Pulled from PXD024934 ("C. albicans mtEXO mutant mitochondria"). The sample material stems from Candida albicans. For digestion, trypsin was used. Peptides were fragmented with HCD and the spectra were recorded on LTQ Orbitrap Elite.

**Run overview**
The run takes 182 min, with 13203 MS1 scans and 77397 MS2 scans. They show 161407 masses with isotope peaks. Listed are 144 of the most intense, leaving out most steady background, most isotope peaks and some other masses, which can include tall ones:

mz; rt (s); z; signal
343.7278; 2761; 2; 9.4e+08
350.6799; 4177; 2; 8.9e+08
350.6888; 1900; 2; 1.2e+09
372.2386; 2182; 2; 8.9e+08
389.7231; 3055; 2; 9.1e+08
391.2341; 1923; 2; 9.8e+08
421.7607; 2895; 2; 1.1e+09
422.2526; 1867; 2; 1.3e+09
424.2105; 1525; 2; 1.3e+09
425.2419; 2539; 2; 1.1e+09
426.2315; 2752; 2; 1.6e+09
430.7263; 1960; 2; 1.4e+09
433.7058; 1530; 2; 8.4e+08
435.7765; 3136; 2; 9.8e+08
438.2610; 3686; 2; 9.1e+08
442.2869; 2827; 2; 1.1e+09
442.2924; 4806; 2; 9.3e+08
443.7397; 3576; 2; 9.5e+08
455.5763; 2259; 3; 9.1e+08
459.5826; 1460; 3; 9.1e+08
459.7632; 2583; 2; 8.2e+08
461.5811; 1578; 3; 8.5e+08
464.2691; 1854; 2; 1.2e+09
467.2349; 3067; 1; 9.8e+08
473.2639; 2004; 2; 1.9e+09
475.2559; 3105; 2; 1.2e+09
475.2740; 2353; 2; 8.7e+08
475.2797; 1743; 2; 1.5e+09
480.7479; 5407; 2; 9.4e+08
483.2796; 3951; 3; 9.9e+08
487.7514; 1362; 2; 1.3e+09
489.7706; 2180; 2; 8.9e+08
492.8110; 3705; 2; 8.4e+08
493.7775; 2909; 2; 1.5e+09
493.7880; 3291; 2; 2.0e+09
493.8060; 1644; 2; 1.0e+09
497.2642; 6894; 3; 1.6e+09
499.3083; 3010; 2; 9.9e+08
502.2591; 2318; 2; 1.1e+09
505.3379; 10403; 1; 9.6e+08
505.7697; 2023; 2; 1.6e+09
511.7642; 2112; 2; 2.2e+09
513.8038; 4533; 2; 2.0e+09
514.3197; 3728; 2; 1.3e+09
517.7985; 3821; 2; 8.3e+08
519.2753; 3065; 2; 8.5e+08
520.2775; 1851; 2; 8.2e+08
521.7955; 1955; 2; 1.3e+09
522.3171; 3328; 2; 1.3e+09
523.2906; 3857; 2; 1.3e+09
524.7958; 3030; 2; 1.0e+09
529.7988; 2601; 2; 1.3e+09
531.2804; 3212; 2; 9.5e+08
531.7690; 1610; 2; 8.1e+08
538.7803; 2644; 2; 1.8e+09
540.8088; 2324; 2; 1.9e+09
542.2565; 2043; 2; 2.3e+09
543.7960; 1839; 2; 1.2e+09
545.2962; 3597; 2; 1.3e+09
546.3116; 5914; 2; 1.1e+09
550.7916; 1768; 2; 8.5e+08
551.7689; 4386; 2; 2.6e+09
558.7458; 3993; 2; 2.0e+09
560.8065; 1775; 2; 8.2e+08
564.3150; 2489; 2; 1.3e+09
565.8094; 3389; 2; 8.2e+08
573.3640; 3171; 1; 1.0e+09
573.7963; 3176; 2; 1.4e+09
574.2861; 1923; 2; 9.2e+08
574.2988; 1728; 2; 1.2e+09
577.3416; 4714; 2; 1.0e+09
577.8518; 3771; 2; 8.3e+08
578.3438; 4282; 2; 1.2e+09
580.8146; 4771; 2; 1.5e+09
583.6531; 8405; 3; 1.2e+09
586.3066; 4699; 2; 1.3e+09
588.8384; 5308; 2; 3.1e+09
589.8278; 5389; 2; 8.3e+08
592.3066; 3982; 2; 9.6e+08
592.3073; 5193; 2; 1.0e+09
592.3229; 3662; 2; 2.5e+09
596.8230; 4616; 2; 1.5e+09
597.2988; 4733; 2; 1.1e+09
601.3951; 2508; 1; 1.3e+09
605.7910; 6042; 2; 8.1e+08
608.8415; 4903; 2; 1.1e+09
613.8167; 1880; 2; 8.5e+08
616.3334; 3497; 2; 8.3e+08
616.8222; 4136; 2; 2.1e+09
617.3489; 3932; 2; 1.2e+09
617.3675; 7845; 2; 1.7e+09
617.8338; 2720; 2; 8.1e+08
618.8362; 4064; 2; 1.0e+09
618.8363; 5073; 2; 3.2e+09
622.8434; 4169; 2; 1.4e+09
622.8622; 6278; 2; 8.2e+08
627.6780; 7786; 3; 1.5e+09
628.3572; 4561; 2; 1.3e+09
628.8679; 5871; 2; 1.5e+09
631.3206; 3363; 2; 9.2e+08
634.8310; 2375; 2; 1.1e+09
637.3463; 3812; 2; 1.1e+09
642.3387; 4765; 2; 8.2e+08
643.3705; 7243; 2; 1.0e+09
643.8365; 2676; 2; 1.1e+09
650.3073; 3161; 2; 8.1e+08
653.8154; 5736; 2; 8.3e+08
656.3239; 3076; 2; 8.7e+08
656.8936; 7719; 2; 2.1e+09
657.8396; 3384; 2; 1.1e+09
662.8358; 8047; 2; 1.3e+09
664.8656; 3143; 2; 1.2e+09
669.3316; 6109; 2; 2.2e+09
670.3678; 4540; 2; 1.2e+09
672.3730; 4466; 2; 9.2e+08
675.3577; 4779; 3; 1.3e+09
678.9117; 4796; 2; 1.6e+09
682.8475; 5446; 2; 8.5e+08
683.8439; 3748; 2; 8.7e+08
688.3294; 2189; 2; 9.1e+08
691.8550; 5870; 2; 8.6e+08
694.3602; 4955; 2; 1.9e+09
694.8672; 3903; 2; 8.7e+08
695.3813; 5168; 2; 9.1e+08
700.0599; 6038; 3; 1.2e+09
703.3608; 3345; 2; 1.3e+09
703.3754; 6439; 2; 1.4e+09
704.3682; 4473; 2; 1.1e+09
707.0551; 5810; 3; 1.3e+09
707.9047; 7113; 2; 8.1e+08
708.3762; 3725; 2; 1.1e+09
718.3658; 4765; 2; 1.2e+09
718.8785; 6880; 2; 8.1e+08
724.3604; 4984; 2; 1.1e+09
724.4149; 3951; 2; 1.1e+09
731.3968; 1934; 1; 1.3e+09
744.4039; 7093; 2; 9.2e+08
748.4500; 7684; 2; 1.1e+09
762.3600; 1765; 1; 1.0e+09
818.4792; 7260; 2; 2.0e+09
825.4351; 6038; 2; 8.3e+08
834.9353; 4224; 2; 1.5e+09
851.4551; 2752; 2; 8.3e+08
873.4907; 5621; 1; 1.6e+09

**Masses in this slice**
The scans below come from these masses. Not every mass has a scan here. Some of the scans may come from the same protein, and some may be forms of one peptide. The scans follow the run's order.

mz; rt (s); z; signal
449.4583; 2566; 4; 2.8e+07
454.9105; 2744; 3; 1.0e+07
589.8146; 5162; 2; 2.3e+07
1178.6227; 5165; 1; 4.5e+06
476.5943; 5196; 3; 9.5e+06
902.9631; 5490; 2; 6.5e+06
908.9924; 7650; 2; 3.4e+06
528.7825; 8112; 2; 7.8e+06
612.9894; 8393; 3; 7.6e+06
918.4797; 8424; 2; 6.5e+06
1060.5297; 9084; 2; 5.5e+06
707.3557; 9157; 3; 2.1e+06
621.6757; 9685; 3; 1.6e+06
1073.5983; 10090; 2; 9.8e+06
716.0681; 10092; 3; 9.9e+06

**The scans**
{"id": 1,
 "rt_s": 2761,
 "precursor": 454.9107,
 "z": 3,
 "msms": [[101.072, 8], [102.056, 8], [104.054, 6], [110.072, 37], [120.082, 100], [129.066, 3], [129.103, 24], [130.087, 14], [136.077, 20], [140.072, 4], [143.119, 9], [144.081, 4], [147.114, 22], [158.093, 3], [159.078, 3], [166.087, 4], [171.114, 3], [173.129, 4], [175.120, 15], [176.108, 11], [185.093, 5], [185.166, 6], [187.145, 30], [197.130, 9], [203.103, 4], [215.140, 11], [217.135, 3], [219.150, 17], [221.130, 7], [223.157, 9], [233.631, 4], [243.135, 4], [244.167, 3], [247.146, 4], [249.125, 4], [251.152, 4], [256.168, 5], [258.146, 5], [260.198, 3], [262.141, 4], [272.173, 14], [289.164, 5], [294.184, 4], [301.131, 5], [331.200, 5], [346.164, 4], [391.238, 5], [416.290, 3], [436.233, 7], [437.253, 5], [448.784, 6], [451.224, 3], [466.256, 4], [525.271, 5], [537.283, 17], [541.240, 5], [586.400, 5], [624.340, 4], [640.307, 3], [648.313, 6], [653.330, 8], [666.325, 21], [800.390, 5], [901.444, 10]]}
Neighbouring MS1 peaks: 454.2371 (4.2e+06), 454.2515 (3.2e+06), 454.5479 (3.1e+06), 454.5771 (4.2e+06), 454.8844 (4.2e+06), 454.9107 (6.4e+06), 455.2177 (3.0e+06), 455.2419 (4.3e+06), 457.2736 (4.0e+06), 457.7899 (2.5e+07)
Candidates:
#1 VFTITGSSHAVDK as its M+1 isotope | 0.60
#2 something else | 0.40
From: K Homology domain-containing protein (CAALFM_C603380WA, A0A1D8PQ55), if the peptide is right
What each peak is: H immonium = 110.072; F immonium = 120.082; y1-H2O+ = 129.103; y1-NH3+ = 130.087; y1+ = 147.114; a2+ = 219.150; b2+ = 247.146; y2+ = 262.141; y9++ = 451.224; y8+ = 800.390; y9+ = 901.444

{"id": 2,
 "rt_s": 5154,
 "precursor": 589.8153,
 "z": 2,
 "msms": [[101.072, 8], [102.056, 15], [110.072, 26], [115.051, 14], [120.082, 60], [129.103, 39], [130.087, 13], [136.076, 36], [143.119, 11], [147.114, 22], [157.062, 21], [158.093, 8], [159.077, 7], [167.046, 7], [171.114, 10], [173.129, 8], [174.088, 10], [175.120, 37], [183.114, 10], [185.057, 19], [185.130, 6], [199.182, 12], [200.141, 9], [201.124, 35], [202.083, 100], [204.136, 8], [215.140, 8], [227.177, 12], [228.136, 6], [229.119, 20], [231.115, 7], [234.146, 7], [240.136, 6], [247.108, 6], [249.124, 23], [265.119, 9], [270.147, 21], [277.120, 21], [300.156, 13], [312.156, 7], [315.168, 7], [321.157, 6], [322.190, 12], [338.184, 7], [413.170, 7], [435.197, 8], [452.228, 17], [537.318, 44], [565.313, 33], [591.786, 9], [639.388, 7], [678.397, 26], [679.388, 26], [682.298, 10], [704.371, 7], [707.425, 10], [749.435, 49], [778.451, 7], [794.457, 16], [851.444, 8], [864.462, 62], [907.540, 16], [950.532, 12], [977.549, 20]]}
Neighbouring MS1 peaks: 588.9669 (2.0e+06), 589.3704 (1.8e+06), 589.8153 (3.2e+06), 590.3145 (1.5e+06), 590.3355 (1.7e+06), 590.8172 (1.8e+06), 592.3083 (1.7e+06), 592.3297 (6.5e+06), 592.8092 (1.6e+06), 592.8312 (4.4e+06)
Candidates:
#1 SNIDALINYR | 0.99
From: K Homology domain-containing protein (CAALFM_C603380WA, A0A1D8PQ55)
What each peak is: Y immonium = 136.076; y1-NH3+ = 158.093; a2+ = 174.088; y1+ = 175.120; b2-NH3+ = 185.057; b2+ = 202.083; int IDA = 300.156; b3+ = 315.168; y2-NH3+ = 321.157; y2+ = 338.184; b4-NH3+ = 413.170; y3-NH3+ = 435.197; y3+ = 452.228; y4+ = 565.313; y5+ = 678.397; y6+ = 749.435; y7+ = 864.462; y8+ = 977.549

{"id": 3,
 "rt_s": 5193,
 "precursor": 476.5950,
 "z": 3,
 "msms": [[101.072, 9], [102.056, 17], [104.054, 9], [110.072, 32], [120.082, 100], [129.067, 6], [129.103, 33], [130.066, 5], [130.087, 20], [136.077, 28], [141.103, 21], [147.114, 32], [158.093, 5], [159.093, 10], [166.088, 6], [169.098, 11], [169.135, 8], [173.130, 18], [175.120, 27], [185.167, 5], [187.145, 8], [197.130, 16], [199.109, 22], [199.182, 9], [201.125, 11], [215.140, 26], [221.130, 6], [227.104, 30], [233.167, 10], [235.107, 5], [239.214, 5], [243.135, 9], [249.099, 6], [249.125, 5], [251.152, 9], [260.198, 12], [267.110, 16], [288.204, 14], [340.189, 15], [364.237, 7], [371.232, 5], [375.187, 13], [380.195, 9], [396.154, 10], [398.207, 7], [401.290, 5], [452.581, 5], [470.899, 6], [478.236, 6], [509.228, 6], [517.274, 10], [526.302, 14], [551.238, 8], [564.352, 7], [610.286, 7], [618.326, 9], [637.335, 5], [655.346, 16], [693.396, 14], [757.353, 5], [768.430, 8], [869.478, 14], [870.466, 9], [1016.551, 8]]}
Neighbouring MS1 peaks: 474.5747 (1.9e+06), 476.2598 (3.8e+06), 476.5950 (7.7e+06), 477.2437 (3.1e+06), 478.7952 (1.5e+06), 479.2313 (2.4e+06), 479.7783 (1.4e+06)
Candidates:
#1 APELFTIEHEIK as its M+1 isotope | 0.99
From: non-specific serine/threonine protein kinase (CAALFM_C702220CA, A0A1D8PR30)
What each peak is: E immonium = 102.056; H immonium = 110.072; F immonium = 120.082; y1-H2O+ = 129.103; y1-NH3+ = 130.087; a2+ = 141.103; y1+ = 147.114; b2+ = 169.098; y2+ = 260.198; int PEL = 340.189; y3-H2O+ = 371.232; int IEH = 380.195; int EHE = 396.154; y11+++ = 452.581; y4+ = 526.302; y5-H2O+ = 637.335; y5+ = 655.346; y6+ = 768.430; y7+ = 869.478; y8+ = 1016.551

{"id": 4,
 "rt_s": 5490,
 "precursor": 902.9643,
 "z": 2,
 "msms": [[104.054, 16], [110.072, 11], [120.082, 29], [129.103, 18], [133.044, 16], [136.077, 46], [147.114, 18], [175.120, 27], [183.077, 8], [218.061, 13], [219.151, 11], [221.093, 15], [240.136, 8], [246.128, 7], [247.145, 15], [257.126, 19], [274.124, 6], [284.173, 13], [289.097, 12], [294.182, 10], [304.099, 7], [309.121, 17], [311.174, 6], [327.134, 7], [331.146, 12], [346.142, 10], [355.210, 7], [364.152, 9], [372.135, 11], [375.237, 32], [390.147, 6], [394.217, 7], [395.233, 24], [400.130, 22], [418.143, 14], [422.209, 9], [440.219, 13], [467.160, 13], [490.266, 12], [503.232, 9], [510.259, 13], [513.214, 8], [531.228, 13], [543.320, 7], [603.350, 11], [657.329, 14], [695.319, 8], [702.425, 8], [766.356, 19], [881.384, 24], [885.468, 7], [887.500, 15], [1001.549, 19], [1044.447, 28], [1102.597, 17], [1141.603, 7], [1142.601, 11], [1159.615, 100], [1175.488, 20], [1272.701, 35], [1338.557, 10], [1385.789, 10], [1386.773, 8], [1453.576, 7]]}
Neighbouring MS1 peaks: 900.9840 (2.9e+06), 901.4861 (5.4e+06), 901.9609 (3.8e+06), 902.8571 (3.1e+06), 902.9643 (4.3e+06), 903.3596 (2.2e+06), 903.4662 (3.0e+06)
Candidates:
#1 EAGC[Carbamidomethyl]LIGTNGQVIDSIR as its M+2 isotope | 0.99
From: K Homology domain-containing protein (CAALFM_C603380WA, A0A1D8PQ55)
What each peak is: C(cam) immonium = 133.044; y1+ = 175.120; b2-H2O+ = 183.077; int AGC[Carbamidomethyl] = 289.097; int GC[Carbamidomethyl]L = 331.146; y3+ = 375.237; a4+ = 390.147; b4-H2O+ = 400.130; b4+ = 418.143; y4+ = 490.266; a5+ = 503.232; b5-H2O+ = 513.214; b5+ = 531.228; y5+ = 603.350; y6+ = 702.425; y8+ = 887.500; y9+ = 1001.549; y10+ = 1102.597; y11-H2O+ = 1141.603; y11-H2O+ isotope = 1142.601; y11+ = 1159.615; y12+ = 1272.701; y13+ = 1385.789

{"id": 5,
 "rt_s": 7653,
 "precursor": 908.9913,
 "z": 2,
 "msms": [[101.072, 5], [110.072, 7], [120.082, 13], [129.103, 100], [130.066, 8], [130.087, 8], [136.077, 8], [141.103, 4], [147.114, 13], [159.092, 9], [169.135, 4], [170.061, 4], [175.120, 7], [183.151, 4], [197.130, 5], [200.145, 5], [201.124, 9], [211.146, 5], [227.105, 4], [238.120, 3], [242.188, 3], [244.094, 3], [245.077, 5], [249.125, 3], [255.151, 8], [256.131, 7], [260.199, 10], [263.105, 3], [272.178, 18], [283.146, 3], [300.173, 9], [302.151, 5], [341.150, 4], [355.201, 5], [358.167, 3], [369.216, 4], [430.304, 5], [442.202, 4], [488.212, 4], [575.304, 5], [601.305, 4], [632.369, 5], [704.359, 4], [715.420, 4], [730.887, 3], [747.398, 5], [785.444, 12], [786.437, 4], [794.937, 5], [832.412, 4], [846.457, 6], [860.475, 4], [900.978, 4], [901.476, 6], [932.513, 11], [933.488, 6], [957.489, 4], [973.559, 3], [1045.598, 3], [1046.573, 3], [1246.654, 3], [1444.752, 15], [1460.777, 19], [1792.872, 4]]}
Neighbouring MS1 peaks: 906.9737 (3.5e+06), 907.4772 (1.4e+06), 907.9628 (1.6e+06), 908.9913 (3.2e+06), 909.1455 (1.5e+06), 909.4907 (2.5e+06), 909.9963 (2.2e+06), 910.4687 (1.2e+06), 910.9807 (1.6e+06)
Candidates:
#1 DLKPENFLIDSDGILK | 0.99
From: non-specific serine/threonine protein kinase (CAALFM_C702220CA, A0A1D8PR30)
What each peak is: F immonium = 120.082; y1-H2O+ = 129.103; y1-NH3+ = 130.087; y1+ = 147.114; a2+ = 201.124; y2-H2O+ = 242.188; y2+ = 260.199; int PEN = 341.150; int KPE = 355.201; y4+ = 430.304; int PENFL = 601.305; y6+ = 632.369; y13++ = 730.887; y7+ = 747.398; y14-NH3++ = 786.437; y14++ = 794.937; y8+ = 860.475; y9+ = 973.559; y13+ = 1460.777

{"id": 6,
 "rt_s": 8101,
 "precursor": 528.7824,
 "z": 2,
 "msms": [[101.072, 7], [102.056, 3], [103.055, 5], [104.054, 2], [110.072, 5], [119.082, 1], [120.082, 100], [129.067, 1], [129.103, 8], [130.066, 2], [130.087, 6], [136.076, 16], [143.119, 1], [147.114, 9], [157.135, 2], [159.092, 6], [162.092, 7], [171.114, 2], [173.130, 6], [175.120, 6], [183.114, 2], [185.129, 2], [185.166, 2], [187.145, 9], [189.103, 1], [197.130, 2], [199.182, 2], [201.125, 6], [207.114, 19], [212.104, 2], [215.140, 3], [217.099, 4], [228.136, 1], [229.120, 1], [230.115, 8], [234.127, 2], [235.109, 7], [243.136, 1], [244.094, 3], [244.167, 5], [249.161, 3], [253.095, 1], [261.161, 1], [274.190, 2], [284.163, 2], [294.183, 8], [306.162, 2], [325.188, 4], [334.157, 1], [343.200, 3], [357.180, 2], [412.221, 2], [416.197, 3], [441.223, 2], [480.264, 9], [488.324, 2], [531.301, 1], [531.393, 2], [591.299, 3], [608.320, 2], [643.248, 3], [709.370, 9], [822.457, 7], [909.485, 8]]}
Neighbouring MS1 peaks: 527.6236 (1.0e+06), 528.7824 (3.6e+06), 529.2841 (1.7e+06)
Candidates:
#1 FSLTQWFK | 0.99
From: Thioredoxin domain-containing protein (CAALFM_CR03000CA, A0A1D8PSD5)
What each peak is: Q immonium = 101.072; F immonium = 120.082; y1-H2O+ = 129.103; y1-NH3+ = 130.087; y1+ = 147.114; W immonium = 159.092; int SL-CO = 173.130; int SL-H2O = 183.114; int LT-CO = 187.145; int LT-H2O = 197.130; int SL = 201.125; a2+ = 207.114; int TQ-H2O = 212.104; int LT = 215.140; b2-H2O+ = 217.099; int TQ = 230.115; b2+ = 235.109; y2+ = 294.183; int WF-CO = 306.162; int LTQ-H2O = 325.188; int WF = 334.157; int LTQ = 343.200; int TQW = 416.197; y3+ = 480.264; y4-NH3+ = 591.299; y4+ = 608.320; y5+ = 709.370; y6+ = 822.457; y7+ = 909.485

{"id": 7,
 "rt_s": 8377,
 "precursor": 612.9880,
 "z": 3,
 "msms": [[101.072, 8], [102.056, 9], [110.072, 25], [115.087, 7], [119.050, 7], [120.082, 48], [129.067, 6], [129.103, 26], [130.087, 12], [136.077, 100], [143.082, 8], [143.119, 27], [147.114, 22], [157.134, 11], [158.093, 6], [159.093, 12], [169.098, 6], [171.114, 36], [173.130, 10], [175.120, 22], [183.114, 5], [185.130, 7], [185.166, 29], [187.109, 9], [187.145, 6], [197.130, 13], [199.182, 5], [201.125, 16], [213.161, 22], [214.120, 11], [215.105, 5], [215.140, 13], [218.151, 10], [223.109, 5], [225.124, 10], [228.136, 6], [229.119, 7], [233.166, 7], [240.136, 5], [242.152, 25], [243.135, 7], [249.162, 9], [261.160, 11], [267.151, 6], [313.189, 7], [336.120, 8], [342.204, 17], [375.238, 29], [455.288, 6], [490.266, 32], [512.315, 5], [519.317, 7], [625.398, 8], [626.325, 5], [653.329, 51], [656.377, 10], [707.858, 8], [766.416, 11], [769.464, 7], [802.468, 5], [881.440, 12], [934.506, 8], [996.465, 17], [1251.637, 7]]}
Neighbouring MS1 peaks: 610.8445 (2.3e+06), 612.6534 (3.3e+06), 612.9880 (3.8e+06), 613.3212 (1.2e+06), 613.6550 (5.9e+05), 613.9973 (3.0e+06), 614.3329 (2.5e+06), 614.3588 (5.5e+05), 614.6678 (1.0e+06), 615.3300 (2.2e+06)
Candidates:
#1 LVELQGTVDDLYDSLR as its M+1 isotope | 0.99
From: K Homology domain-containing protein (CAALFM_C603380WA, A0A1D8PQ55)
What each peak is: Q immonium = 101.072; E immonium = 102.056; Y immonium = 136.077; y1-NH3+ = 158.093; y1+ = 175.120; a2+ = 185.166; b2+ = 213.161; b3+ = 342.204; y3+ = 375.238; b4+ = 455.288; y4+ = 490.266; y5+ = 653.329; y6+ = 766.416; y7+ = 881.440; y8+ = 996.465

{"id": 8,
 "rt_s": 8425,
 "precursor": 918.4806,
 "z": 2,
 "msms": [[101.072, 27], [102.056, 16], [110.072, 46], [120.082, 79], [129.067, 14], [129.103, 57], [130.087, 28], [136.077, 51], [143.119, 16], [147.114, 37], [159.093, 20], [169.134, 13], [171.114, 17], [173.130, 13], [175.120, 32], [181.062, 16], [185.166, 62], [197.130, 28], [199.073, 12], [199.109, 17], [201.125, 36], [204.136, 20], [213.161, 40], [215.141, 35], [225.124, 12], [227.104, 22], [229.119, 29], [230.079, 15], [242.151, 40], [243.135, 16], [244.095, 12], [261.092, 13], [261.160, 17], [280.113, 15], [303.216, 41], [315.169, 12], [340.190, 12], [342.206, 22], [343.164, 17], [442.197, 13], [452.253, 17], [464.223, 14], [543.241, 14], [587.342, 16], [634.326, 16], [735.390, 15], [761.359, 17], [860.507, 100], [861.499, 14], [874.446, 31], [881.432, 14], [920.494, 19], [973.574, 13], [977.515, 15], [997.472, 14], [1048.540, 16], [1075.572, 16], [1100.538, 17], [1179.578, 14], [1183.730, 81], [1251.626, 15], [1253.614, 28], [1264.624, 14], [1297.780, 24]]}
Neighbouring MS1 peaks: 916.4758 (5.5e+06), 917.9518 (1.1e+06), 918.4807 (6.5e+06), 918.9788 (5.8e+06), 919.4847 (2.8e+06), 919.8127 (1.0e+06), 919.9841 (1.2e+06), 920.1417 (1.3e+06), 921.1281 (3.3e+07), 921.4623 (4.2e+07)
Candidates:
#1 LVELQGTVDDLYDSLR | 0.90
From: K Homology domain-containing protein (CAALFM_C603380WA, A0A1D8PQ55)
What each peak is: Q immonium = 101.072; E immonium = 102.056; Y immonium = 136.077; y1+ = 175.120; a2+ = 185.166; b2+ = 213.161; b3+ = 342.206; y7+ = 881.432; y10-NH3+ = 1179.578; y11+ = 1253.614

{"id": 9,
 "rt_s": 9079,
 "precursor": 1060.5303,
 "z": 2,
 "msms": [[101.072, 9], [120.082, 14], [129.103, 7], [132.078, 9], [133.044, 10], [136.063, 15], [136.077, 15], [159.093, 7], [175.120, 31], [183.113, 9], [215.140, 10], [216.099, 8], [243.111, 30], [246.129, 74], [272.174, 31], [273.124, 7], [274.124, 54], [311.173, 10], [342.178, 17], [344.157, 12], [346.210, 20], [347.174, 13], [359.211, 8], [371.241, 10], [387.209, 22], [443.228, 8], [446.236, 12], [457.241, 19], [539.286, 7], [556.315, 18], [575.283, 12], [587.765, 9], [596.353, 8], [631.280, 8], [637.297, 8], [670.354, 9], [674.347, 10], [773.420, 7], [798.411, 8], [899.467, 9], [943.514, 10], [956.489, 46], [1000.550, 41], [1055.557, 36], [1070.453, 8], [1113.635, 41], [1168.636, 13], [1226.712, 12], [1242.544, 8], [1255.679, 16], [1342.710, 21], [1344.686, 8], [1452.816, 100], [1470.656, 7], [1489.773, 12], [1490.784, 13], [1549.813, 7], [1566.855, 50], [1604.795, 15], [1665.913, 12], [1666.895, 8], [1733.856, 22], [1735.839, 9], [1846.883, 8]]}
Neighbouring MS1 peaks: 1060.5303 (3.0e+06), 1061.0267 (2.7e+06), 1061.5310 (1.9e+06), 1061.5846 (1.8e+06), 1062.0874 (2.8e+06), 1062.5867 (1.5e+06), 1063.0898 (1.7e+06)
Candidates:
#1 C[Carbamidomethyl]LIEDFSSIVGTTYYVPR | 0.99
From: K Homology domain-containing protein (CAALFM_C603380WA, A0A1D8PQ55)
What each peak is: F immonium = 120.082; a1+ = 133.044; Y immonium = 136.077; y1+ = 175.120; a2+ = 246.129; y2+ = 272.174; b2+ = 274.124; a3+ = 359.211; y3+ = 371.241; b3+ = 387.209; b5+ = 631.280; y6+ = 798.411; y7+ = 899.467; y8+ = 956.489; y9+ = 1055.557; y10+ = 1168.636; y11+ = 1255.679; y12+ = 1342.710; y13+ = 1489.773; y13+ isotope = 1490.784; y14+ = 1604.795; y15+ = 1733.856

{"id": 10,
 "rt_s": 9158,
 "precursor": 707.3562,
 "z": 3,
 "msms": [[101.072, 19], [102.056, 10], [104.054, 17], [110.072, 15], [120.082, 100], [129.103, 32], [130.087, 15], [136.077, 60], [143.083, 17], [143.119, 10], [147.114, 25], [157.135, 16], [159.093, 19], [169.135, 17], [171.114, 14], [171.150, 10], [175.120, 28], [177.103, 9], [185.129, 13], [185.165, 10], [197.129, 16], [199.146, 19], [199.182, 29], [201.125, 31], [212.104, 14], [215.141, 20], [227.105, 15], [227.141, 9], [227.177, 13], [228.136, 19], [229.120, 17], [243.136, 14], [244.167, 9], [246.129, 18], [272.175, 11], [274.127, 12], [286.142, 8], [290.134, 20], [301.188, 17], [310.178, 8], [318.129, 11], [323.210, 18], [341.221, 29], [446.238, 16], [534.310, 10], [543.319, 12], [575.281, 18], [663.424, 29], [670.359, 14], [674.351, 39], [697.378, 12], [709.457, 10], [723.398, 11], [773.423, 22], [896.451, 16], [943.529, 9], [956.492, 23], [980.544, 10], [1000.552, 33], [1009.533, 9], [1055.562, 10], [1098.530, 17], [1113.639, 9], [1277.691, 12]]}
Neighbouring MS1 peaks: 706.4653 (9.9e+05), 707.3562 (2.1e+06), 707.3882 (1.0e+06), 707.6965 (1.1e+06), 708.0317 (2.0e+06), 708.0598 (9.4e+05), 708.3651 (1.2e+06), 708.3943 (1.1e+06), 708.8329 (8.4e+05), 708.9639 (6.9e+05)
The same neutral mass as scan 9, at another charge. Shared peaks include scan 9's b2+, y1+, y2+, y8+ and y9+.
Candidates:
#1 C[Carbamidomethyl]LIEDFSSIVGTTYYVPR | 0.90
From: K Homology domain-containing protein (CAALFM_C603380WA, A0A1D8PQ55)
What each peak is: E immonium = 102.056; F immonium = 120.082; Y immonium = 136.077; y1+ = 175.120; a2+ = 246.129; y2+ = 272.175; b2+ = 274.127; y4+ = 534.310; y5+ = 697.378; y8+ = 956.492; y9+ = 1055.562
Probable co-eluting peptide: LTNQVNPEILGGLVVEVGDR (3+, m/z 708.06): b2+ = 215.141; y4+ = 446.238; y5+ = 575.281; b6+ = 670.359; y6+ = 674.351; y7+ = 773.423; b8+ = 896.451; y9+ = 943.529; y10+ = 1000.552; y11+ = 1113.639

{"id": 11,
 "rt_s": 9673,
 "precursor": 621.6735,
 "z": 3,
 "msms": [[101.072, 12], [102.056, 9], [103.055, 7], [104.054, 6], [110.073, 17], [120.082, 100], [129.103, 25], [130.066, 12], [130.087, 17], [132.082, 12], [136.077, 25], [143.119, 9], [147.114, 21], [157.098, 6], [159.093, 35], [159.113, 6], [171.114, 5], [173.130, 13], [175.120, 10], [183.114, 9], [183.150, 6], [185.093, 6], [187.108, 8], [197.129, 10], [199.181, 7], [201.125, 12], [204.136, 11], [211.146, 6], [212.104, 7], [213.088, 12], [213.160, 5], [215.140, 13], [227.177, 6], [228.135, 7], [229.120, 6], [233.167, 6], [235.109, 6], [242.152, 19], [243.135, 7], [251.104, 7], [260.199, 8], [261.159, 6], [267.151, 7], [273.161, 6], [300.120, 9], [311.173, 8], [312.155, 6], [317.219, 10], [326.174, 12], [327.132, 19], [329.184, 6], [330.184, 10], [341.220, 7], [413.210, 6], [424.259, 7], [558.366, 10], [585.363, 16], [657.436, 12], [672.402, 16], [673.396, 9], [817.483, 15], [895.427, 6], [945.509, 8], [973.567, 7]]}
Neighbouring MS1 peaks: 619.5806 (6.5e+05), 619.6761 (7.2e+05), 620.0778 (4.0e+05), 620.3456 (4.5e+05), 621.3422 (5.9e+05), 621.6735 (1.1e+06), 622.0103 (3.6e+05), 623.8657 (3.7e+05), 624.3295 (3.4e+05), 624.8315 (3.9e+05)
Candidates:
#1 TTDTISFPNDIVGALIGK as its M+1 isotope | 0.85
#2 something else | 0.15
From: K Homology domain-containing protein (CAALFM_C603380WA, A0A1D8PQ55)
What each peak is: F immonium = 120.082; y1-H2O+ = 129.103; y1-NH3+ = 130.087; y1+ = 147.114; y3++ = 159.113; b2-H2O+ = 185.093; y2-NH3+ = 187.108; y2+ = 204.136; int VGA = 228.135; int GAL = 242.152; b3-H2O+ = 300.120; y3+ = 317.219; int PND = 327.132; int IVGA = 341.220; y6+ = 558.366; y7+ = 657.436

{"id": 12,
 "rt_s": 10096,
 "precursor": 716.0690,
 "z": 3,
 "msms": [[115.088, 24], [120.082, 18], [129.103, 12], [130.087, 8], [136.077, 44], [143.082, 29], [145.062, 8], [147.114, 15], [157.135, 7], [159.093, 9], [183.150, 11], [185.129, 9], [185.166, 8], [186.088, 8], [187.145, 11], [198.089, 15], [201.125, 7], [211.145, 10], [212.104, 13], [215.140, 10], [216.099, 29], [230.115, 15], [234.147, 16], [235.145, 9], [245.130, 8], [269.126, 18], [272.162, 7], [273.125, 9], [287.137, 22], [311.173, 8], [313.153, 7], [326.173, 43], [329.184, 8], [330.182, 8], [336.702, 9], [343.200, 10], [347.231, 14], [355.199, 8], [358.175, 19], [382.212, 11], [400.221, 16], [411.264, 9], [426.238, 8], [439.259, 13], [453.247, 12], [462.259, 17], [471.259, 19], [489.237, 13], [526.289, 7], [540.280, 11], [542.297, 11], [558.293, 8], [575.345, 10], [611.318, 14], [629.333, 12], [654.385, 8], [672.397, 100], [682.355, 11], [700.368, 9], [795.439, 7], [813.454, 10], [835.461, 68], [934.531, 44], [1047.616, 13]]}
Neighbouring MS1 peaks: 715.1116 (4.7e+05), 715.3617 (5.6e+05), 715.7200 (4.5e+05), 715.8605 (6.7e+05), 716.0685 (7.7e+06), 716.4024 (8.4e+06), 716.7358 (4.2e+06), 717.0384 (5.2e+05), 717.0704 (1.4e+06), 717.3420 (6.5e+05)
Candidates:
#1 AASGALASAIANTLVYPLDLSK | 0.99
From: Mitochondrial thiamine pyrophosphate carrier 1 (ANT1, Q5AAQ7)
What each peak is: a2+ = 115.088; y1-H2O+ = 129.103; y1-NH3+ = 130.087; Y immonium = 136.077; b2+ = 143.082; int SG = 145.062; y1+ = 147.114; int AL-CO = 157.135; int PL-CO = 183.150; int AL = 185.129; int AN = 186.088; int TL-CO = 187.145; int NT-H2O = 198.089; int LS = 201.125; int PL = 211.145; b3-H2O+ = 212.104; int TL = 215.140; int NT = 216.099; b3+ = 230.115; y2+ = 234.147; b4-H2O+ = 269.126; int LAS = 272.162; b4+ = 287.137; int NTL-H2O = 311.173; int PLD = 326.173; int NTL = 329.184; a5+ = 330.182; y6++ = 336.702; int ALAS = 343.200; y3+ = 347.231; b5+ = 358.175; int IANT = 400.221; int PLDL = 439.259; b6-H2O+ = 453.247; y4+ = 462.259; b6+ = 471.259; int YPLD = 489.237; int PLDLS = 526.289; b7+ = 542.297; y5+ = 575.345; b8-H2O+ = 611.318; b8+ = 629.333; y6-H2O+ = 654.385; y6+ = 672.397; b9-H2O+ = 682.355; b9+ = 700.368; b10-H2O+ = 795.439; b10+ = 813.454; y7+ = 835.461; y8+ = 934.531; y9+ = 1047.616

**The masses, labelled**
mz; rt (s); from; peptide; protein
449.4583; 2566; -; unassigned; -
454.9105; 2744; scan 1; VFTITGSSHAVDK as its M+1 isotope (uncertain); K Homology domain-containing protein (A0A1D8PQ55), if the peptide is right
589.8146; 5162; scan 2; SNIDALINYR; K Homology domain-containing protein (A0A1D8PQ55)
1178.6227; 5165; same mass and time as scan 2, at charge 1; SNIDALINYR; K Homology domain-containing protein (A0A1D8PQ55)
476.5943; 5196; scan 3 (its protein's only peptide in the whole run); APELFTIEHEIK as its M+1 isotope; non-specific serine/threonine protein kinase (A0A1D8PR30) (rests on one peptide)
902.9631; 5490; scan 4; EAGC[Carbamidomethyl]LIGTNGQVIDSIR as its M+2 isotope; K Homology domain-containing protein (A0A1D8PQ55)
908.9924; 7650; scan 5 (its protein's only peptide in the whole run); DLKPENFLIDSDGILK; non-specific serine/threonine protein kinase (A0A1D8PR30) (rests on one peptide)
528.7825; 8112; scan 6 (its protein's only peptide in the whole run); FSLTQWFK; Thioredoxin domain-containing protein (A0A1D8PSD5) (rests on one peptide)
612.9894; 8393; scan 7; LVELQGTVDDLYDSLR as its M+1 isotope; K Homology domain-containing protein (A0A1D8PQ55)
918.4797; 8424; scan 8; LVELQGTVDDLYDSLR; K Homology domain-containing protein (A0A1D8PQ55)
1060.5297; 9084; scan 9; C[Carbamidomethyl]LIEDFSSIVGTTYYVPR; K Homology domain-containing protein (A0A1D8PQ55)
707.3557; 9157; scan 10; C[Carbamidomethyl]LIEDFSSIVGTTYYVPR; K Homology domain-containing protein (A0A1D8PQ55)
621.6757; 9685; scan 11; TTDTISFPNDIVGALIGK as its M+1 isotope; K Homology domain-containing protein (A0A1D8PQ55)
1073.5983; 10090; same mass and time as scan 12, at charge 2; AASGALASAIANTLVYPLDLSK; ANT1
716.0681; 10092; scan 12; AASGALASAIANTLVYPLDLSK; ANT1

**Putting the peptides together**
- Scans 2, 4, 7, 8, 9, 10 and 11: 5 peptides of K Homology domain-containing protein (CAALFM_C603380WA, A0A1D8PQ55). These scans cover residues 64-73, 80-96, 210-225, 230-247 and 287-304 of its 368 residues. Scan 1 may belong here too.
- Scans 3 and 5: 2 peptides of non-specific serine/threonine protein kinase (CAALFM_C702220CA, A0A1D8PR30). These scans cover residues 189-204 and 240-251 of its 408 residues.